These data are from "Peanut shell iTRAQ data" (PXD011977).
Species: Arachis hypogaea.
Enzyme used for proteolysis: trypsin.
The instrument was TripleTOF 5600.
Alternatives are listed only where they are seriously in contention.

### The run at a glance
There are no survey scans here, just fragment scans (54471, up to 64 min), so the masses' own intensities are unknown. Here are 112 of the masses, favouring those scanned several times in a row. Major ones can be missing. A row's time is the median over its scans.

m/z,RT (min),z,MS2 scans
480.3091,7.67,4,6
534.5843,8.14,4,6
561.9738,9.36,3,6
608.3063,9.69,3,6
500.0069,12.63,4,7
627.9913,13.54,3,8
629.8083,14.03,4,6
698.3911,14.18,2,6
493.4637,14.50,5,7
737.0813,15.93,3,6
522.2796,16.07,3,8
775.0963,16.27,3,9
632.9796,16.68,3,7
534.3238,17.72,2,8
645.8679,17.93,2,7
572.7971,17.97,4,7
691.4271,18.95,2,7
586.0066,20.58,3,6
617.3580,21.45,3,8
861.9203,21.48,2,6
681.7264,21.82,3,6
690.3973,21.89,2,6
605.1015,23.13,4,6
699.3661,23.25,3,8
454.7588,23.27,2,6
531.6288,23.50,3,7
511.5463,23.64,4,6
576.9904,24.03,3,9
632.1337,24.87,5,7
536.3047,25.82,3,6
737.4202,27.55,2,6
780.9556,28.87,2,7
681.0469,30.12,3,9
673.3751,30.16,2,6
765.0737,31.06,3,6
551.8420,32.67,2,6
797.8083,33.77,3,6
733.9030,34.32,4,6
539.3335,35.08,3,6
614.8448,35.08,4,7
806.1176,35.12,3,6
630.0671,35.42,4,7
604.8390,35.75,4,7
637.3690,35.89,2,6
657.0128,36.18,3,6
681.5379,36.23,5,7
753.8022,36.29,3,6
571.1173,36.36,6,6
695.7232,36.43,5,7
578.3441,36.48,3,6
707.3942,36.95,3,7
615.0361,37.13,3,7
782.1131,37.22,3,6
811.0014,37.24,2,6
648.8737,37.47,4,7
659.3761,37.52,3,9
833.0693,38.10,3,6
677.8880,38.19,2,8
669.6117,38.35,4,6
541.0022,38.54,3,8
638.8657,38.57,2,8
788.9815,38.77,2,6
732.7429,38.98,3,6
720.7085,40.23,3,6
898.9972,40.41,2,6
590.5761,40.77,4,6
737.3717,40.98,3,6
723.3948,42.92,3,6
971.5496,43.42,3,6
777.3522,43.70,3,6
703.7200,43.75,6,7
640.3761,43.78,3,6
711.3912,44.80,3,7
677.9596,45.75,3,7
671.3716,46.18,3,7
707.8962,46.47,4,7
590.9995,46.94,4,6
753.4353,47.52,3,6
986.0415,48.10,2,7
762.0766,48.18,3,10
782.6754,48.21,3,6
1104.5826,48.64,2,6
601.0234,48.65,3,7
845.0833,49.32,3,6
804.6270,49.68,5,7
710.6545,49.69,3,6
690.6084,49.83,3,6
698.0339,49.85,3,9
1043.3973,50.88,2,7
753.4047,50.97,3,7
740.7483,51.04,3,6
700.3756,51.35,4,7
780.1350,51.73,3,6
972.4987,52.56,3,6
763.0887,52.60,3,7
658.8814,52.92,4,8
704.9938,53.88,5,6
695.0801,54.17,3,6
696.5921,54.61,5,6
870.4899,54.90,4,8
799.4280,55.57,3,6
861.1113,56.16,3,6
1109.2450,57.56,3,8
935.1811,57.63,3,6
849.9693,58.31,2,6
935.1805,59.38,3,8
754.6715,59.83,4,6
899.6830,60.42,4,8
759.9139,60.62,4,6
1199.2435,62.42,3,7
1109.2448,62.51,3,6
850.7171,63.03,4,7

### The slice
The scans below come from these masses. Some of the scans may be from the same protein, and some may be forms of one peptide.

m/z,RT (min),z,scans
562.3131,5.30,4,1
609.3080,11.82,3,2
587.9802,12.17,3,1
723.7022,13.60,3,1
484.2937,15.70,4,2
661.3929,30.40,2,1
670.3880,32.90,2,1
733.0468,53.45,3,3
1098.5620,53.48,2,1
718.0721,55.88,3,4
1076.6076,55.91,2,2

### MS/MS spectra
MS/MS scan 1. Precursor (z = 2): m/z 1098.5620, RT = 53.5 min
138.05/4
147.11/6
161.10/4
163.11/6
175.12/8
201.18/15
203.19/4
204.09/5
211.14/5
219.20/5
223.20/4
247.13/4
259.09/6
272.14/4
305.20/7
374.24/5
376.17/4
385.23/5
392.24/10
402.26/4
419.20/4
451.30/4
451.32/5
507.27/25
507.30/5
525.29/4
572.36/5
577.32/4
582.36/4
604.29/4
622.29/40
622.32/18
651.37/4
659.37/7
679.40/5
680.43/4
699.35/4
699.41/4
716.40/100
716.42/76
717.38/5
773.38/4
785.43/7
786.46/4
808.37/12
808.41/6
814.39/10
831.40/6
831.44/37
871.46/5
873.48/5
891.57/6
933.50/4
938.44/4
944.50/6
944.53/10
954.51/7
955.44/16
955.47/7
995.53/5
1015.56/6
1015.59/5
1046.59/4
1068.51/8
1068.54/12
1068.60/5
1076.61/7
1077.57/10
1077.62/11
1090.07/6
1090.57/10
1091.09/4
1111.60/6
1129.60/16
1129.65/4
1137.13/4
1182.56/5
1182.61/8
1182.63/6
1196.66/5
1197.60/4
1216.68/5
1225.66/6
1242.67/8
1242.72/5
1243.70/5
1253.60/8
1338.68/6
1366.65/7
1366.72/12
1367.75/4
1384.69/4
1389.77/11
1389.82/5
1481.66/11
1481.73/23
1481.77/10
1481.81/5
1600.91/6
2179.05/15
Proposed sequence: (itraq8)-SDDWFLNALNGSGLLNR - 99%
From: PB1 domain-containing protein (Ahy_B09g099902, A0A444XW58)
Identified fragments: 175.12 (y1); 272.14 (y2-NH3); 392.24 (b1); 507.27 (b2); 572.36 (y5); 604.29 (b3-H2O); 622.29 (b3); 659.37 (y6); 716.40 (y7); 808.37 (b4); 955.44 (b5); 1068.54 (b6); 1090.07 (prec-NH3(2+)); 1090.57 (prec-NH3(2+) iso1); 1111.60 (y11-NH3); 1182.56 (b7); 1253.60 (b8); 1366.72 (b9)

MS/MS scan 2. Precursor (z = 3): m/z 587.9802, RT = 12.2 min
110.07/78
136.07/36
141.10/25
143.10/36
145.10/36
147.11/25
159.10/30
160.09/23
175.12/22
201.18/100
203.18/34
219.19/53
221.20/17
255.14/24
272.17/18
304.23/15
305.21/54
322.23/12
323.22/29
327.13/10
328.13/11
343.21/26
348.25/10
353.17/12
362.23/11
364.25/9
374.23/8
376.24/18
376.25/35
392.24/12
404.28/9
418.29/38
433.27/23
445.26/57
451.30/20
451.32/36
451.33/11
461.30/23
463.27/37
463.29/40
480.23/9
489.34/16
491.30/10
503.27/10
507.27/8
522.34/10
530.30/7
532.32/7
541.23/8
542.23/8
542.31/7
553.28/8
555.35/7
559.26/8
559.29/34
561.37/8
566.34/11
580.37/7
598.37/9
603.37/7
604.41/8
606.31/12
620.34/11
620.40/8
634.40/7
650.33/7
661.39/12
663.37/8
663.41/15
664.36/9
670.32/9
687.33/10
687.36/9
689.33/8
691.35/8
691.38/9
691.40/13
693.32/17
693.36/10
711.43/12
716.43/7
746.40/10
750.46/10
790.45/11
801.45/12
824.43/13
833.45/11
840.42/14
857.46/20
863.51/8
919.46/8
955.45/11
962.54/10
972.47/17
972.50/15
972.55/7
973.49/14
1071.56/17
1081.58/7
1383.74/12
Proposed sequence: (itraq8)-ASPMVN(deam)GLQSEAPR - 90%
From: Protein kinase domain-containing protein (Ahy_A10g047996, A0A445B3Z7)
Identified fragments: 175.12 (y1); 255.14 (y2-NH3); 343.21 (y3); 348.25 (a1); 376.25 (b1); 445.26 (b2-H2O); 463.29 (b2); 542.31 (b3-H2O); 559.29 (y5); 650.33 (y12(2+)); 670.32 (y6-NH3); 687.33 (y6); 691.38 (b4); 790.45 (b5); 840.42 (y8-NH3); 857.46 (y8); 955.45 (y9-NH3); 972.47 (y9)

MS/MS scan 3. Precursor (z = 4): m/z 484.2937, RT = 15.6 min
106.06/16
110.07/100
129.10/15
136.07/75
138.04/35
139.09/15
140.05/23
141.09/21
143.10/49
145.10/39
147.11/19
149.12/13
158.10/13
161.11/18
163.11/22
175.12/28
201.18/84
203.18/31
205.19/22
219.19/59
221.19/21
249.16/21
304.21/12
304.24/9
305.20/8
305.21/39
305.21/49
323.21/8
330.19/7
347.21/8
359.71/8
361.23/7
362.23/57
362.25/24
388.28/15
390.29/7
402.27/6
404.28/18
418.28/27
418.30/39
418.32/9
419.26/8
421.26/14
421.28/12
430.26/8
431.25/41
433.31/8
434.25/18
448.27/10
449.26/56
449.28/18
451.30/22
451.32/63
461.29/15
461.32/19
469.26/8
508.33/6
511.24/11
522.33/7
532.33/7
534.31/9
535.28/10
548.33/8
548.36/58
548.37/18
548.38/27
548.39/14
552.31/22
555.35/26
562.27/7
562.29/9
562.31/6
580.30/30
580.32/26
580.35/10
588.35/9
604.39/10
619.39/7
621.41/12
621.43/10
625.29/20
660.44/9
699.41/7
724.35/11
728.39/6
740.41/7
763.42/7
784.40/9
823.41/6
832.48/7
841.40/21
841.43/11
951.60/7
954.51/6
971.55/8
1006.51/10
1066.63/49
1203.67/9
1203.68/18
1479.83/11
Proposed sequence: (itraq8)-GSMFGGLK(itraq8)PK(itraq8) - 99%
From: Enoyl reductase (ER) domain-containing protein (Ahy_B03g067562, A0A445A7D5)
Identified fragments: 305.21 (intact tag); 362.23 (b1); 431.25 (b2-H2O); 433.31 (y1-H2O); 449.26 (b2); 451.32 (y1); 548.37 (y2); 552.31 (a3); 562.29 (b3-H2O); 580.30 (b3); 604.39 (y6(2+)); 784.40 (b5); 823.41 (b6-H2O); 841.43 (b6); 954.51 (b7)

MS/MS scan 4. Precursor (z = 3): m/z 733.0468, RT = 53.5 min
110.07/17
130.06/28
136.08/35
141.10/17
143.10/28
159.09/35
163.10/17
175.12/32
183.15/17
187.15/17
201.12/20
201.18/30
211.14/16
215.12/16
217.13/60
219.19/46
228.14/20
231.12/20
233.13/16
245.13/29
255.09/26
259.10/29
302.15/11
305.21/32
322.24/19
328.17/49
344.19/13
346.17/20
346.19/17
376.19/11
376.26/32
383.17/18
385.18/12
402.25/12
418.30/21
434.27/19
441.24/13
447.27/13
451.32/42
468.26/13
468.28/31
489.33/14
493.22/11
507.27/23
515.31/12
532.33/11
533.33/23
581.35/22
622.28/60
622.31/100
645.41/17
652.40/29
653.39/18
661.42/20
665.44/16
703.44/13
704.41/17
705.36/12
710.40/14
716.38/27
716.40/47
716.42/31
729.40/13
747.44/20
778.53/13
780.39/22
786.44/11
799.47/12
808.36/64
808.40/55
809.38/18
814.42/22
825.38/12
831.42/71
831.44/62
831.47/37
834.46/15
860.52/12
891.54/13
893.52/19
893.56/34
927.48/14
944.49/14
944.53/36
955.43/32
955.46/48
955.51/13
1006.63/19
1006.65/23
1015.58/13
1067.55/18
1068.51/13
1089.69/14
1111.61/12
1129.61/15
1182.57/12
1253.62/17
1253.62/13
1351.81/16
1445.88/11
Relative to scan 1, this peptide measures about 1.01 Da heavier. Shared peaks include that scan's b2, b3, b5, b7, b8, y1 and y7.
Proposed sequence: (itraq8)-SDDWFLNALN(deam)GSGLLNR - 99%
From: PB1 domain-containing protein (Ahy_B09g099902, A0A444XW58)
Identified fragments: 159.09 (imm(W)); 175.12 (y1); 305.21 (intact tag); 402.25 (y3); 507.27 (b2); 622.31 (b3); 716.40 (y7); 831.42 (y8); 927.48 (y9-NH3); 944.53 (y9); 955.46 (b5); 1068.51 (b6); 1129.61 (y11); 1182.57 (b7); 1253.62 (b8)

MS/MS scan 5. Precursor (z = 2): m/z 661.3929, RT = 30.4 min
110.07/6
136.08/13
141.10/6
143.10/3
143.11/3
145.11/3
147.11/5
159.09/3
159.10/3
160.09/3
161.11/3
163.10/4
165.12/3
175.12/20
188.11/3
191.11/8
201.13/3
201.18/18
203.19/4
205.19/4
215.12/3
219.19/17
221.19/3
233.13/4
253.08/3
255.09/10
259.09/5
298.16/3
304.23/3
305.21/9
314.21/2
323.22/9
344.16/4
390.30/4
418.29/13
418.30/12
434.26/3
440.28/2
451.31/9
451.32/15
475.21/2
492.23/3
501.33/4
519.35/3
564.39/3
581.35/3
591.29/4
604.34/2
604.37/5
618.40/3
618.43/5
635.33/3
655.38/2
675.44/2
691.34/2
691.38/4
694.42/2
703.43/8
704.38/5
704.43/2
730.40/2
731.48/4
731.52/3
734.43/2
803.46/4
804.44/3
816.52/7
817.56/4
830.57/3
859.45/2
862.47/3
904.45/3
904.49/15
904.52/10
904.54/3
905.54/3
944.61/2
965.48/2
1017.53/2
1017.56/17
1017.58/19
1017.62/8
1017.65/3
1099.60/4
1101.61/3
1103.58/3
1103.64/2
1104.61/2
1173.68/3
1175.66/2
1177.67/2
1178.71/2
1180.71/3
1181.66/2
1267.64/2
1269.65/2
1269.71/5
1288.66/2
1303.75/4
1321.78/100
Proposed sequence: (itraq8)-LTVIVMADR - 90%
From: Phytocyanin domain-containing protein (Ahy_A03g015012, A0A445DZD0)
Identified fragments: 175.12 (y1); 344.16 (y3-NH3); 390.30 (a1); 418.30 (b1); 492.23 (y4); 501.33 (b2-H2O); 519.35 (b2); 591.29 (y5); 618.40 (b3); 704.38 (y6); 731.48 (b4); 803.46 (y7); 830.57 (b5); 904.49 (y8); 1321.78 (prec)

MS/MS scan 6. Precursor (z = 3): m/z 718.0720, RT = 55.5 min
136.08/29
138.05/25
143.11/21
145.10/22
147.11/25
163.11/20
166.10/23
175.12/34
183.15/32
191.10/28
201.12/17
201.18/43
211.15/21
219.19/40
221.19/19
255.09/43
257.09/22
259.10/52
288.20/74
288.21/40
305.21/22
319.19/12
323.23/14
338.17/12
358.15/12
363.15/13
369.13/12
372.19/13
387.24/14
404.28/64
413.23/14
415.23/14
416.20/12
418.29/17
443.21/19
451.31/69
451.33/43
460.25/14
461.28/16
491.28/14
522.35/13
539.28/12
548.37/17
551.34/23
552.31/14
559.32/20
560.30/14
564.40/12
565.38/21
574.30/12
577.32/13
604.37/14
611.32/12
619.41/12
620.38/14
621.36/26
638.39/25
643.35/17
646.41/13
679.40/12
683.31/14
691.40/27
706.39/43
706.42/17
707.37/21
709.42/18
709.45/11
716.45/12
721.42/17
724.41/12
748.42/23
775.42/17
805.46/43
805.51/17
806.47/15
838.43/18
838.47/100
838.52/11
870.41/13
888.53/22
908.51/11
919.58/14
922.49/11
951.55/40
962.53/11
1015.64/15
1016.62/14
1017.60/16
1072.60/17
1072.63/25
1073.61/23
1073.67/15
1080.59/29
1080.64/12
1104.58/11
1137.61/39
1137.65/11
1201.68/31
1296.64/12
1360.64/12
Proposed sequence: (itraq8)-VFSAELEGPIVFVGDIR - 99%
From: Cupin type-1 domain-containing protein (Ahy_B03g068481, A0A445AA44)
Identified fragments: 175.12 (y1); 288.20 (y2); 305.21 (intact tag); 404.28 (b1); 460.25 (y4); 551.34 (b2); 559.32 (y5); 638.39 (b3); 691.40 (b4-H2O); 706.39 (y6); 709.42 (b4); 805.46 (y7); 838.47 (b5); 951.55 (b6); 1072.63 (y10); 1080.59 (b7); 1137.61 (b8); 1201.68 (y11)

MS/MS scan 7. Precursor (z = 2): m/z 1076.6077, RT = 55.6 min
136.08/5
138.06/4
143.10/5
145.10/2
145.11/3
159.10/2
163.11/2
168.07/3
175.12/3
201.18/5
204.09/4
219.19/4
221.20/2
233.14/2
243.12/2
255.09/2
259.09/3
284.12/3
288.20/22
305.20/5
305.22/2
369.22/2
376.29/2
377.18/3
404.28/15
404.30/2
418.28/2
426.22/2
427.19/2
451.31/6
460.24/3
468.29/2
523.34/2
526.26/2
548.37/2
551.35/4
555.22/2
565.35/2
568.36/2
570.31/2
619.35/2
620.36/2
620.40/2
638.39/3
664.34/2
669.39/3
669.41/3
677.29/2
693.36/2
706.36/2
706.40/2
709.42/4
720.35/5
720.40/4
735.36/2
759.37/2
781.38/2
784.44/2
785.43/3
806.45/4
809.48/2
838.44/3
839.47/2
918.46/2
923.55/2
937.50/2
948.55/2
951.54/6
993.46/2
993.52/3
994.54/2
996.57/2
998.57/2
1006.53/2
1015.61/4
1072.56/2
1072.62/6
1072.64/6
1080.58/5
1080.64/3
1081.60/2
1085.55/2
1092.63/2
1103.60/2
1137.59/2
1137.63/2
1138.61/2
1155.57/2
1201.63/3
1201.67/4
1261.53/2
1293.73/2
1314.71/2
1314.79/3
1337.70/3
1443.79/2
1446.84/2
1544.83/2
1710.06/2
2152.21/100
The same neutral mass as scan 6, at another charge and at about the same time. Shared peaks include that scan's b3, b4, b6, b7, y1, y2, y10 and y11.
Proposed sequence: (itraq8)-VFSAELEGPIVFVGDIR - 99%
From: Cupin type-1 domain-containing protein (Ahy_B03g068481, A0A445AA44)
Identified fragments: 175.12 (y1); 284.12 (internal EGP); 288.20 (y2); 376.29 (a1); 404.28 (b1); 551.35 (b2); 638.39 (b3); 709.42 (b4); 838.44 (b5); 951.54 (b6); 998.57 (y9-NH3); 1015.61 (y9); 1072.62 (y10); 1080.58 (b7); 1201.67 (y11); 1443.79 (y13); 1446.84 (b11); 2152.21 (prec)

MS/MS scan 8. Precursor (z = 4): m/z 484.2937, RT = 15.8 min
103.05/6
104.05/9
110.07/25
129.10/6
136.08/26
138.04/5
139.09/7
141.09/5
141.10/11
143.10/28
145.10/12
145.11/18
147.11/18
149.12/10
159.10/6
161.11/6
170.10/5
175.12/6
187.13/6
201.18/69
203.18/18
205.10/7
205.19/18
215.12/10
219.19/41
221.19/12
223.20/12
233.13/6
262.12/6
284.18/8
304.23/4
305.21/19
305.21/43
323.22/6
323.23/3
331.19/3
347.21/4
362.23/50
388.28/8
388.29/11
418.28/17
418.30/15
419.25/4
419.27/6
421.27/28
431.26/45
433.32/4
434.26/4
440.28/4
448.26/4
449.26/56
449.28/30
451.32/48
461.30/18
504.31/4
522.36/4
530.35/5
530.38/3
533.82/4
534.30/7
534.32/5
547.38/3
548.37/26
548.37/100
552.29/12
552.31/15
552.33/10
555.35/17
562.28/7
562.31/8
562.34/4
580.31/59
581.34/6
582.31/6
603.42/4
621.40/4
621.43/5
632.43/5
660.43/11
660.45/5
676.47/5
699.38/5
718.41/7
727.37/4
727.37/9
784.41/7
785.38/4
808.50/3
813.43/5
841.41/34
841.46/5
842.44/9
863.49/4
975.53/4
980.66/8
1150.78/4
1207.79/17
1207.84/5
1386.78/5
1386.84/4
Same precursor as scan 3 and at about the same time. The peaks in common include scan 3's b1, b2, b3, b5, b6, y1 and y2.
Proposed sequence: (itraq8)-GSMFGGLK(itraq8)PK(itraq8) - 99%
From: Enoyl reductase (ER) domain-containing protein (Ahy_B03g067562, A0A445A7D5)
Identified fragments: 104.05 (imm(M)); 262.12 (internal FGG); 305.21 (intact tag); 362.23 (b1); 421.27 (a2); 431.26 (b2-H2O); 449.26 (b2); 451.32 (y1); 530.35 (y2-H2O); 547.38 (y4(2+)); 548.37 (y2); 552.31 (a3); 562.31 (b3-H2O); 580.31 (b3); 660.43 (internal GGLK(itraq8)); 699.38 (a4); 727.37 (b4); 784.41 (b5); 841.41 (b6); 980.66 (y3); 1150.78 (y5); 1207.79 (y6); 1386.78 (b8)

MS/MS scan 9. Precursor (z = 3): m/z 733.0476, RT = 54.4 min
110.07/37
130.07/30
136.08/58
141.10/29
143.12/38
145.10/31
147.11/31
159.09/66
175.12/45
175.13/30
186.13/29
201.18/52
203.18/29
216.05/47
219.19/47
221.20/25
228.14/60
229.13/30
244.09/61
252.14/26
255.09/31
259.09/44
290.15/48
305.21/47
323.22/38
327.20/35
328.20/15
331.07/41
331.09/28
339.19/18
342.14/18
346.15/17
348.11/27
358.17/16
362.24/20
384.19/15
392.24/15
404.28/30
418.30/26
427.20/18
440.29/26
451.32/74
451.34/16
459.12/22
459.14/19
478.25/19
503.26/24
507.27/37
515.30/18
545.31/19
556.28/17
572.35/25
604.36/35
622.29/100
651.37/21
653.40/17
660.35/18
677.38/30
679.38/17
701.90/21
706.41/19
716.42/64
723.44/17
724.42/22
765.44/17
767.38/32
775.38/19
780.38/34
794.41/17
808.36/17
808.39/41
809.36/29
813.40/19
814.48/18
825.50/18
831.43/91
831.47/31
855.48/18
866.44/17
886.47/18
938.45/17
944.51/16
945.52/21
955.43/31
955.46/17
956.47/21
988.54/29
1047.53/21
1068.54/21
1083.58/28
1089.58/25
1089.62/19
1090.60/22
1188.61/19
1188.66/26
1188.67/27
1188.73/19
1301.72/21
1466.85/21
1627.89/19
Proposed sequence: (itraq8)-SDDWFLNALN(deam)GSGLLNR - 45%; or (itraq8)-SDDWFLNALNGSGLLN(deam)R - 45%
From: PB1 domain-containing protein (Ahy_B09g099902, A0A444XW58)
Identified fragments, taking the likeliest candidate: 159.09 (imm(W)); 175.12 (y1); 305.21 (intact tag); 392.24 (b1); 507.27 (b2); 572.35 (y5); 622.29 (b3); 716.42 (y7); 780.38 (a4); 808.39 (b4); 831.43 (y8); 944.51 (y9); 955.43 (b5); 1068.54 (b6)

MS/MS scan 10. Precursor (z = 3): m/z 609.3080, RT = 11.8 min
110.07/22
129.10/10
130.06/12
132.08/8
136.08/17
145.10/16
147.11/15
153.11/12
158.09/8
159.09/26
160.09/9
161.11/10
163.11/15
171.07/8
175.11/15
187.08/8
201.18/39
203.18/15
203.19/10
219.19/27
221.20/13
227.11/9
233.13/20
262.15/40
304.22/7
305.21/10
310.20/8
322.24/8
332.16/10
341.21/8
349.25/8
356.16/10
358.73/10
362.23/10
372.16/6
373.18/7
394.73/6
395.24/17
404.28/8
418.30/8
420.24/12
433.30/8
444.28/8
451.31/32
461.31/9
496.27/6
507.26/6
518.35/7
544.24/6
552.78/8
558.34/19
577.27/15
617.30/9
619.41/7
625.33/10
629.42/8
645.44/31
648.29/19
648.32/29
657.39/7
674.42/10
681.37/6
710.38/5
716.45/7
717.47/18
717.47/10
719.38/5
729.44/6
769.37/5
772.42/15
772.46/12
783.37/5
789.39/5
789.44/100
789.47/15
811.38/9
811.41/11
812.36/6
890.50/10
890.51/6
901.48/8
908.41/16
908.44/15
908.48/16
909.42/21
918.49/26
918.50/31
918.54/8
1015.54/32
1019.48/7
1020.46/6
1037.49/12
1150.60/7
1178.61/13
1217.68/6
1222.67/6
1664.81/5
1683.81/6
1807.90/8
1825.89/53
Proposed sequence: (itraq8)-RGGVDEPYAWESR - 99%
From: Ribonuclease (Ahy_B03g063846, A0A444ZY78)
Identified fragments: 136.08 (imm(Y)); 158.09 (y1-NH3); 159.09 (imm(W)); 262.15 (y2); 305.21 (intact tag); 332.16 (internal PYA); 373.18 (y3-H2O); 461.31 (b1); 558.34 (b3-NH3); 577.27 (y4); 625.33 (b9(2+)); 648.32 (y5); 657.39 (b4-NH3); 674.42 (b4); 772.42 (b5-NH3); 789.44 (b5); 811.38 (y6); 890.50 (a6); 901.48 (b6-NH3); 908.41 (y7); 918.50 (b6); 1015.54 (b7); 1019.48 (y8-H2O); 1020.46 (y8-NH3); 1037.49 (y8); 1178.61 (b8)

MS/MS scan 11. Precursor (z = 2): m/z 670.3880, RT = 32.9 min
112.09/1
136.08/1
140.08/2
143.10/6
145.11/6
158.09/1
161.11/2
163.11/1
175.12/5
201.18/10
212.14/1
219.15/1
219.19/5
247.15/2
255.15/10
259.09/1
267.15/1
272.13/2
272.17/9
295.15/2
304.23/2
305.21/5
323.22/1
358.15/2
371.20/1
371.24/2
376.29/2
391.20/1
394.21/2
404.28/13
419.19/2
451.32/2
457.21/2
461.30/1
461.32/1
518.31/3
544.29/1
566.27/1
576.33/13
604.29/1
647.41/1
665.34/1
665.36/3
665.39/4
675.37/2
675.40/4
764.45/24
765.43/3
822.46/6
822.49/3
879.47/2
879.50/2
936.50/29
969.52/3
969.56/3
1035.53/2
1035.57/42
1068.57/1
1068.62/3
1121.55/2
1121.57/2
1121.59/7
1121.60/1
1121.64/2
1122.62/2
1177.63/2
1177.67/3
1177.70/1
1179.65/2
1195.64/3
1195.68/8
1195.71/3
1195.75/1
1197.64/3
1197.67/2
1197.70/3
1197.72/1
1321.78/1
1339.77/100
Proposed sequence: (itraq8)-VGDVFFVPR - 99%
From: Cupin type-1 domain-containing protein (Ahy_B03g068481, A0A445AA44)
Identified fragments: 112.09 (imm(R-NH3)); 158.09 (y1-NH3); 175.12 (y1); 255.15 (y2-NH3); 272.13 (internal GDV); 272.17 (y2); 305.21 (intact tag); 371.24 (y3); 376.29 (a1); 394.21 (internal VFF); 404.28 (b1); 461.30 (b2); 518.31 (y4); 576.33 (b3); 647.41 (a4); 665.39 (y5); 675.40 (b4); 764.45 (y6); 822.46 (b5); 879.47 (y7); 936.50 (y8); 969.52 (b6); 1068.62 (b7); 1339.77 (prec)

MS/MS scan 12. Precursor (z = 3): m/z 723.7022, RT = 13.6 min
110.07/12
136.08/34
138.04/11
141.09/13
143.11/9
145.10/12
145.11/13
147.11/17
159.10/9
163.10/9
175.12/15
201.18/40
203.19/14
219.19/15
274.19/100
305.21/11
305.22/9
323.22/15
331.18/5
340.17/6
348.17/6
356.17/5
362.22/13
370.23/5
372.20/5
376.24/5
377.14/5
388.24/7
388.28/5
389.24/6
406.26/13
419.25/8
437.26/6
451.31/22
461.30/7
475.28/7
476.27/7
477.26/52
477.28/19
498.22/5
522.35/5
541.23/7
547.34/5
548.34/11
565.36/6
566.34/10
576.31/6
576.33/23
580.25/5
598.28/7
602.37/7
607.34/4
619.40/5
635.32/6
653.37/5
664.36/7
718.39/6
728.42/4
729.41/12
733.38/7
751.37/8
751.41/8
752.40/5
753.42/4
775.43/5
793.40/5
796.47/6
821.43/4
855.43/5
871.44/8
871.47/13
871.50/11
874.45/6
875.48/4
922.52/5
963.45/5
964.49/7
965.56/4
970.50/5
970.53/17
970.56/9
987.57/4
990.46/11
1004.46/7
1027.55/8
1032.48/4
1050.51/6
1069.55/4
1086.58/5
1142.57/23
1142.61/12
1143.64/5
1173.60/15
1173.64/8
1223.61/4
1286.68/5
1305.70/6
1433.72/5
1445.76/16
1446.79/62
Proposed sequence: (itraq8)-GSTGGSPDSYNLYDK(itraq8) - 90%
From: Cupin type-1 domain-containing protein (Ahy_B03g068481, A0A445AA44)
Identified fragments: 136.08 (imm(Y)); 451.31 (y1); 548.34 (y2-H2O); 566.34 (y2); 607.34 (b4); 664.36 (b5); 729.41 (y3); 733.38 (b6-H2O); 751.37 (b6); 963.45 (b8); 1032.48 (b9-H2O); 1050.51 (b9)
Probable co-eluting peptide: (itraq8)-GDVPSNLADVR/2 at m/z 723.90, with 175.12 (y1); 274.19 (y2); 477.26 (b2); 871.47 (y8); 874.45 (b6); 970.53 (y9); 1173.60 (b9)

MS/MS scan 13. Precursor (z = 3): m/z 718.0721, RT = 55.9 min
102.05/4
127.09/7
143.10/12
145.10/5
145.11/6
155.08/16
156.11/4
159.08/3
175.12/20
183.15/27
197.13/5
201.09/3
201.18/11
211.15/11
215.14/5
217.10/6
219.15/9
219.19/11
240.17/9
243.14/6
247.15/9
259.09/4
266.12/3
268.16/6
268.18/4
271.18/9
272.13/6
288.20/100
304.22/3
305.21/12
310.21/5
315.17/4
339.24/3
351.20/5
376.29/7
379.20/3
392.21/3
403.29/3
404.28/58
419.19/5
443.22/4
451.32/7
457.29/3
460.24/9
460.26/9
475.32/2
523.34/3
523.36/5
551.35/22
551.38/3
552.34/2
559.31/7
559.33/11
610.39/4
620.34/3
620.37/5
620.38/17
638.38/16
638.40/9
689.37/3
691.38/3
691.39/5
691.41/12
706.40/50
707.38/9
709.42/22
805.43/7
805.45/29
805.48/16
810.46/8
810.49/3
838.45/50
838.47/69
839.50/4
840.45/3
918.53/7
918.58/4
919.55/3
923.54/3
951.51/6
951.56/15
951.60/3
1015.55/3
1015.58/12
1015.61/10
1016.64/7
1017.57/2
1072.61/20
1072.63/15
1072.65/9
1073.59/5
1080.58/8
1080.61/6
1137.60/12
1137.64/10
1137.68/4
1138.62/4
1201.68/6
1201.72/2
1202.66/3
The same precursor as scan 6 and at about the same time. The peaks in common include that scan's b8, y1, y2, y5, y6, y7, y10 and y11.
Proposed sequence: (itraq8)-VFSAELEGPIVFVGDIR - 99%
From: Cupin type-1 domain-containing protein (Ahy_B03g068481, A0A445AA44)
Identified fragments: 102.05 (imm(E)); 127.09 (internal GP-CO); 155.08 (internal GP); 159.08 (internal SA); 175.12 (y1); 183.15 (internal PI-CO); 201.09 (internal AE); 211.15 (internal PI); 219.15 (internal VF-CO); 247.15 (internal VF); 268.16 (internal GPI); 271.18 (y2-NH3); 288.20 (y2); 310.21 (internal PIV); 376.29 (a1); 404.28 (b1); 419.19 (internal FVGD); 443.22 (y4-NH3); 460.26 (y4); 523.36 (a2); 551.35 (b2); 559.31 (y5); 610.39 (a3); 620.37 (b3-H2O); 638.38 (b3); 689.37 (y6-NH3); 691.41 (b4-H2O); 706.40 (y6); 709.42 (b4); 805.45 (y7); 810.46 (a5); 838.47 (b5); 918.53 (y8); 951.56 (b6); 1015.58 (y9); 1072.61 (y10); 1080.58 (b7); 1137.60 (b8); 1201.68 (y11)

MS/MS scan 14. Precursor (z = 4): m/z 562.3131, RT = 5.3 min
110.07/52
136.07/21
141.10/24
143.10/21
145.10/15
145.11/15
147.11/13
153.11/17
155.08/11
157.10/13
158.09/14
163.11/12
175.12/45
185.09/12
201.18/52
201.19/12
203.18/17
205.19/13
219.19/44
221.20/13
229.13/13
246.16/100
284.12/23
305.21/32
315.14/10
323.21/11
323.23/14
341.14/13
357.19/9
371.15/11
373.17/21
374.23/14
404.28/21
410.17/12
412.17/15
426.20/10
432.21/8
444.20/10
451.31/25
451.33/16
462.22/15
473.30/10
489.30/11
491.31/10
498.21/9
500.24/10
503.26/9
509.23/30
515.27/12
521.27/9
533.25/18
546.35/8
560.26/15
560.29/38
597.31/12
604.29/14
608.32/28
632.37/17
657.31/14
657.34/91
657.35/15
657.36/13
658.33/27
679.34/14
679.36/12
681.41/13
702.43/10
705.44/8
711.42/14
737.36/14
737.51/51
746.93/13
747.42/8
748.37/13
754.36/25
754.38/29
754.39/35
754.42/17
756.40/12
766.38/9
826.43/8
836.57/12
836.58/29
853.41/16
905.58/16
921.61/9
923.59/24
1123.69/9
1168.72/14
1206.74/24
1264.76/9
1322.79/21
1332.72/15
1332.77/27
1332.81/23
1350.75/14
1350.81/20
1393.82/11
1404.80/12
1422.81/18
Proposed sequence: (itraq8)-K(itraq8)VSPADGSAAPPGAADAR - 99%
From: Ribonuclease (Ahy_B03g063846, A0A444ZY78)
Identified fragments: 158.09 (y1-NH3); 175.12 (y1); 229.13 (y2-NH3); 246.16 (y2); 432.21 (y4); 503.26 (y5); 546.35 (b5(2+)); 560.29 (y6); 632.37 (b7(2+)); 657.34 (y7); 711.42 (b9(2+)); 737.36 (y8-NH3); 737.51 (b1); 746.93 (b10(2+)); 754.39 (y8); 836.58 (b2); 1206.74 (b6); 1332.77 (b8-H2O); 1350.81 (b8); 1404.80 (b9-NH3)

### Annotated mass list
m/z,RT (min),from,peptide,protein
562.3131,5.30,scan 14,(itraq8)-K(itraq8)VSPADGSAAPPGAADAR,Ribonuclease (A0A444ZY78)
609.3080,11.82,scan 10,(itraq8)-RGGVDEPYAWESR,Ribonuclease (A0A444ZY78)
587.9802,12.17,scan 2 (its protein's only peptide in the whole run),(itraq8)-ASPMVN(deam)GLQSEAPR,Protein kinase domain-containing protein (A0A445B3Z7) (rests on one peptide)
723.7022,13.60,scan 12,(itraq8)-GSTGGSPDSYNLYDK(itraq8),Cupin type-1 domain-containing protein (A0A445AA44)
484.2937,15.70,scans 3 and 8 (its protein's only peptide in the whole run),(itraq8)-GSMFGGLK(itraq8)PK(itraq8),Enoyl reductase (ER) domain-containing protein (A0A445A7D5) (rests on one peptide)
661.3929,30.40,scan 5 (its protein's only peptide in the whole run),(itraq8)-LTVIVMADR,Phytocyanin domain-containing protein (A0A445DZD0) (rests on one peptide)
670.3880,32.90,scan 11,(itraq8)-VGDVFFVPR,Cupin type-1 domain-containing protein (A0A445AA44)
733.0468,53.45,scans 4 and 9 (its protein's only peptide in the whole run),(itraq8)-SDDWFLNALN(deam)GSGLLNR,PB1 domain-containing protein (A0A444XW58) (rests on one peptide)
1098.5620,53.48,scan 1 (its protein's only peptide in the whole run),(itraq8)-SDDWFLNALNGSGLLNR,PB1 domain-containing protein (A0A444XW58) (rests on one peptide)
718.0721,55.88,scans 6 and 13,(itraq8)-VFSAELEGPIVFVGDIR,Cupin type-1 domain-containing protein (A0A445AA44)
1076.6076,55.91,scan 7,(itraq8)-VFSAELEGPIVFVGDIR,Cupin type-1 domain-containing protein (A0A445AA44)

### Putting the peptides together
- Scans 6, 7, 11, 12 and 13: 3 peptides of Cupin type-1 domain-containing protein (Ahy_B03g068481, A0A445AA44). These scans cover residues 216-232, 304-318 and 396-404 of its 602 residues.
- Scans 10 and 14: 2 peptides of Ribonuclease (Ahy_B03g063846, A0A444ZY78). These scans cover residues 53-65 and 458-475 of its 983 residues.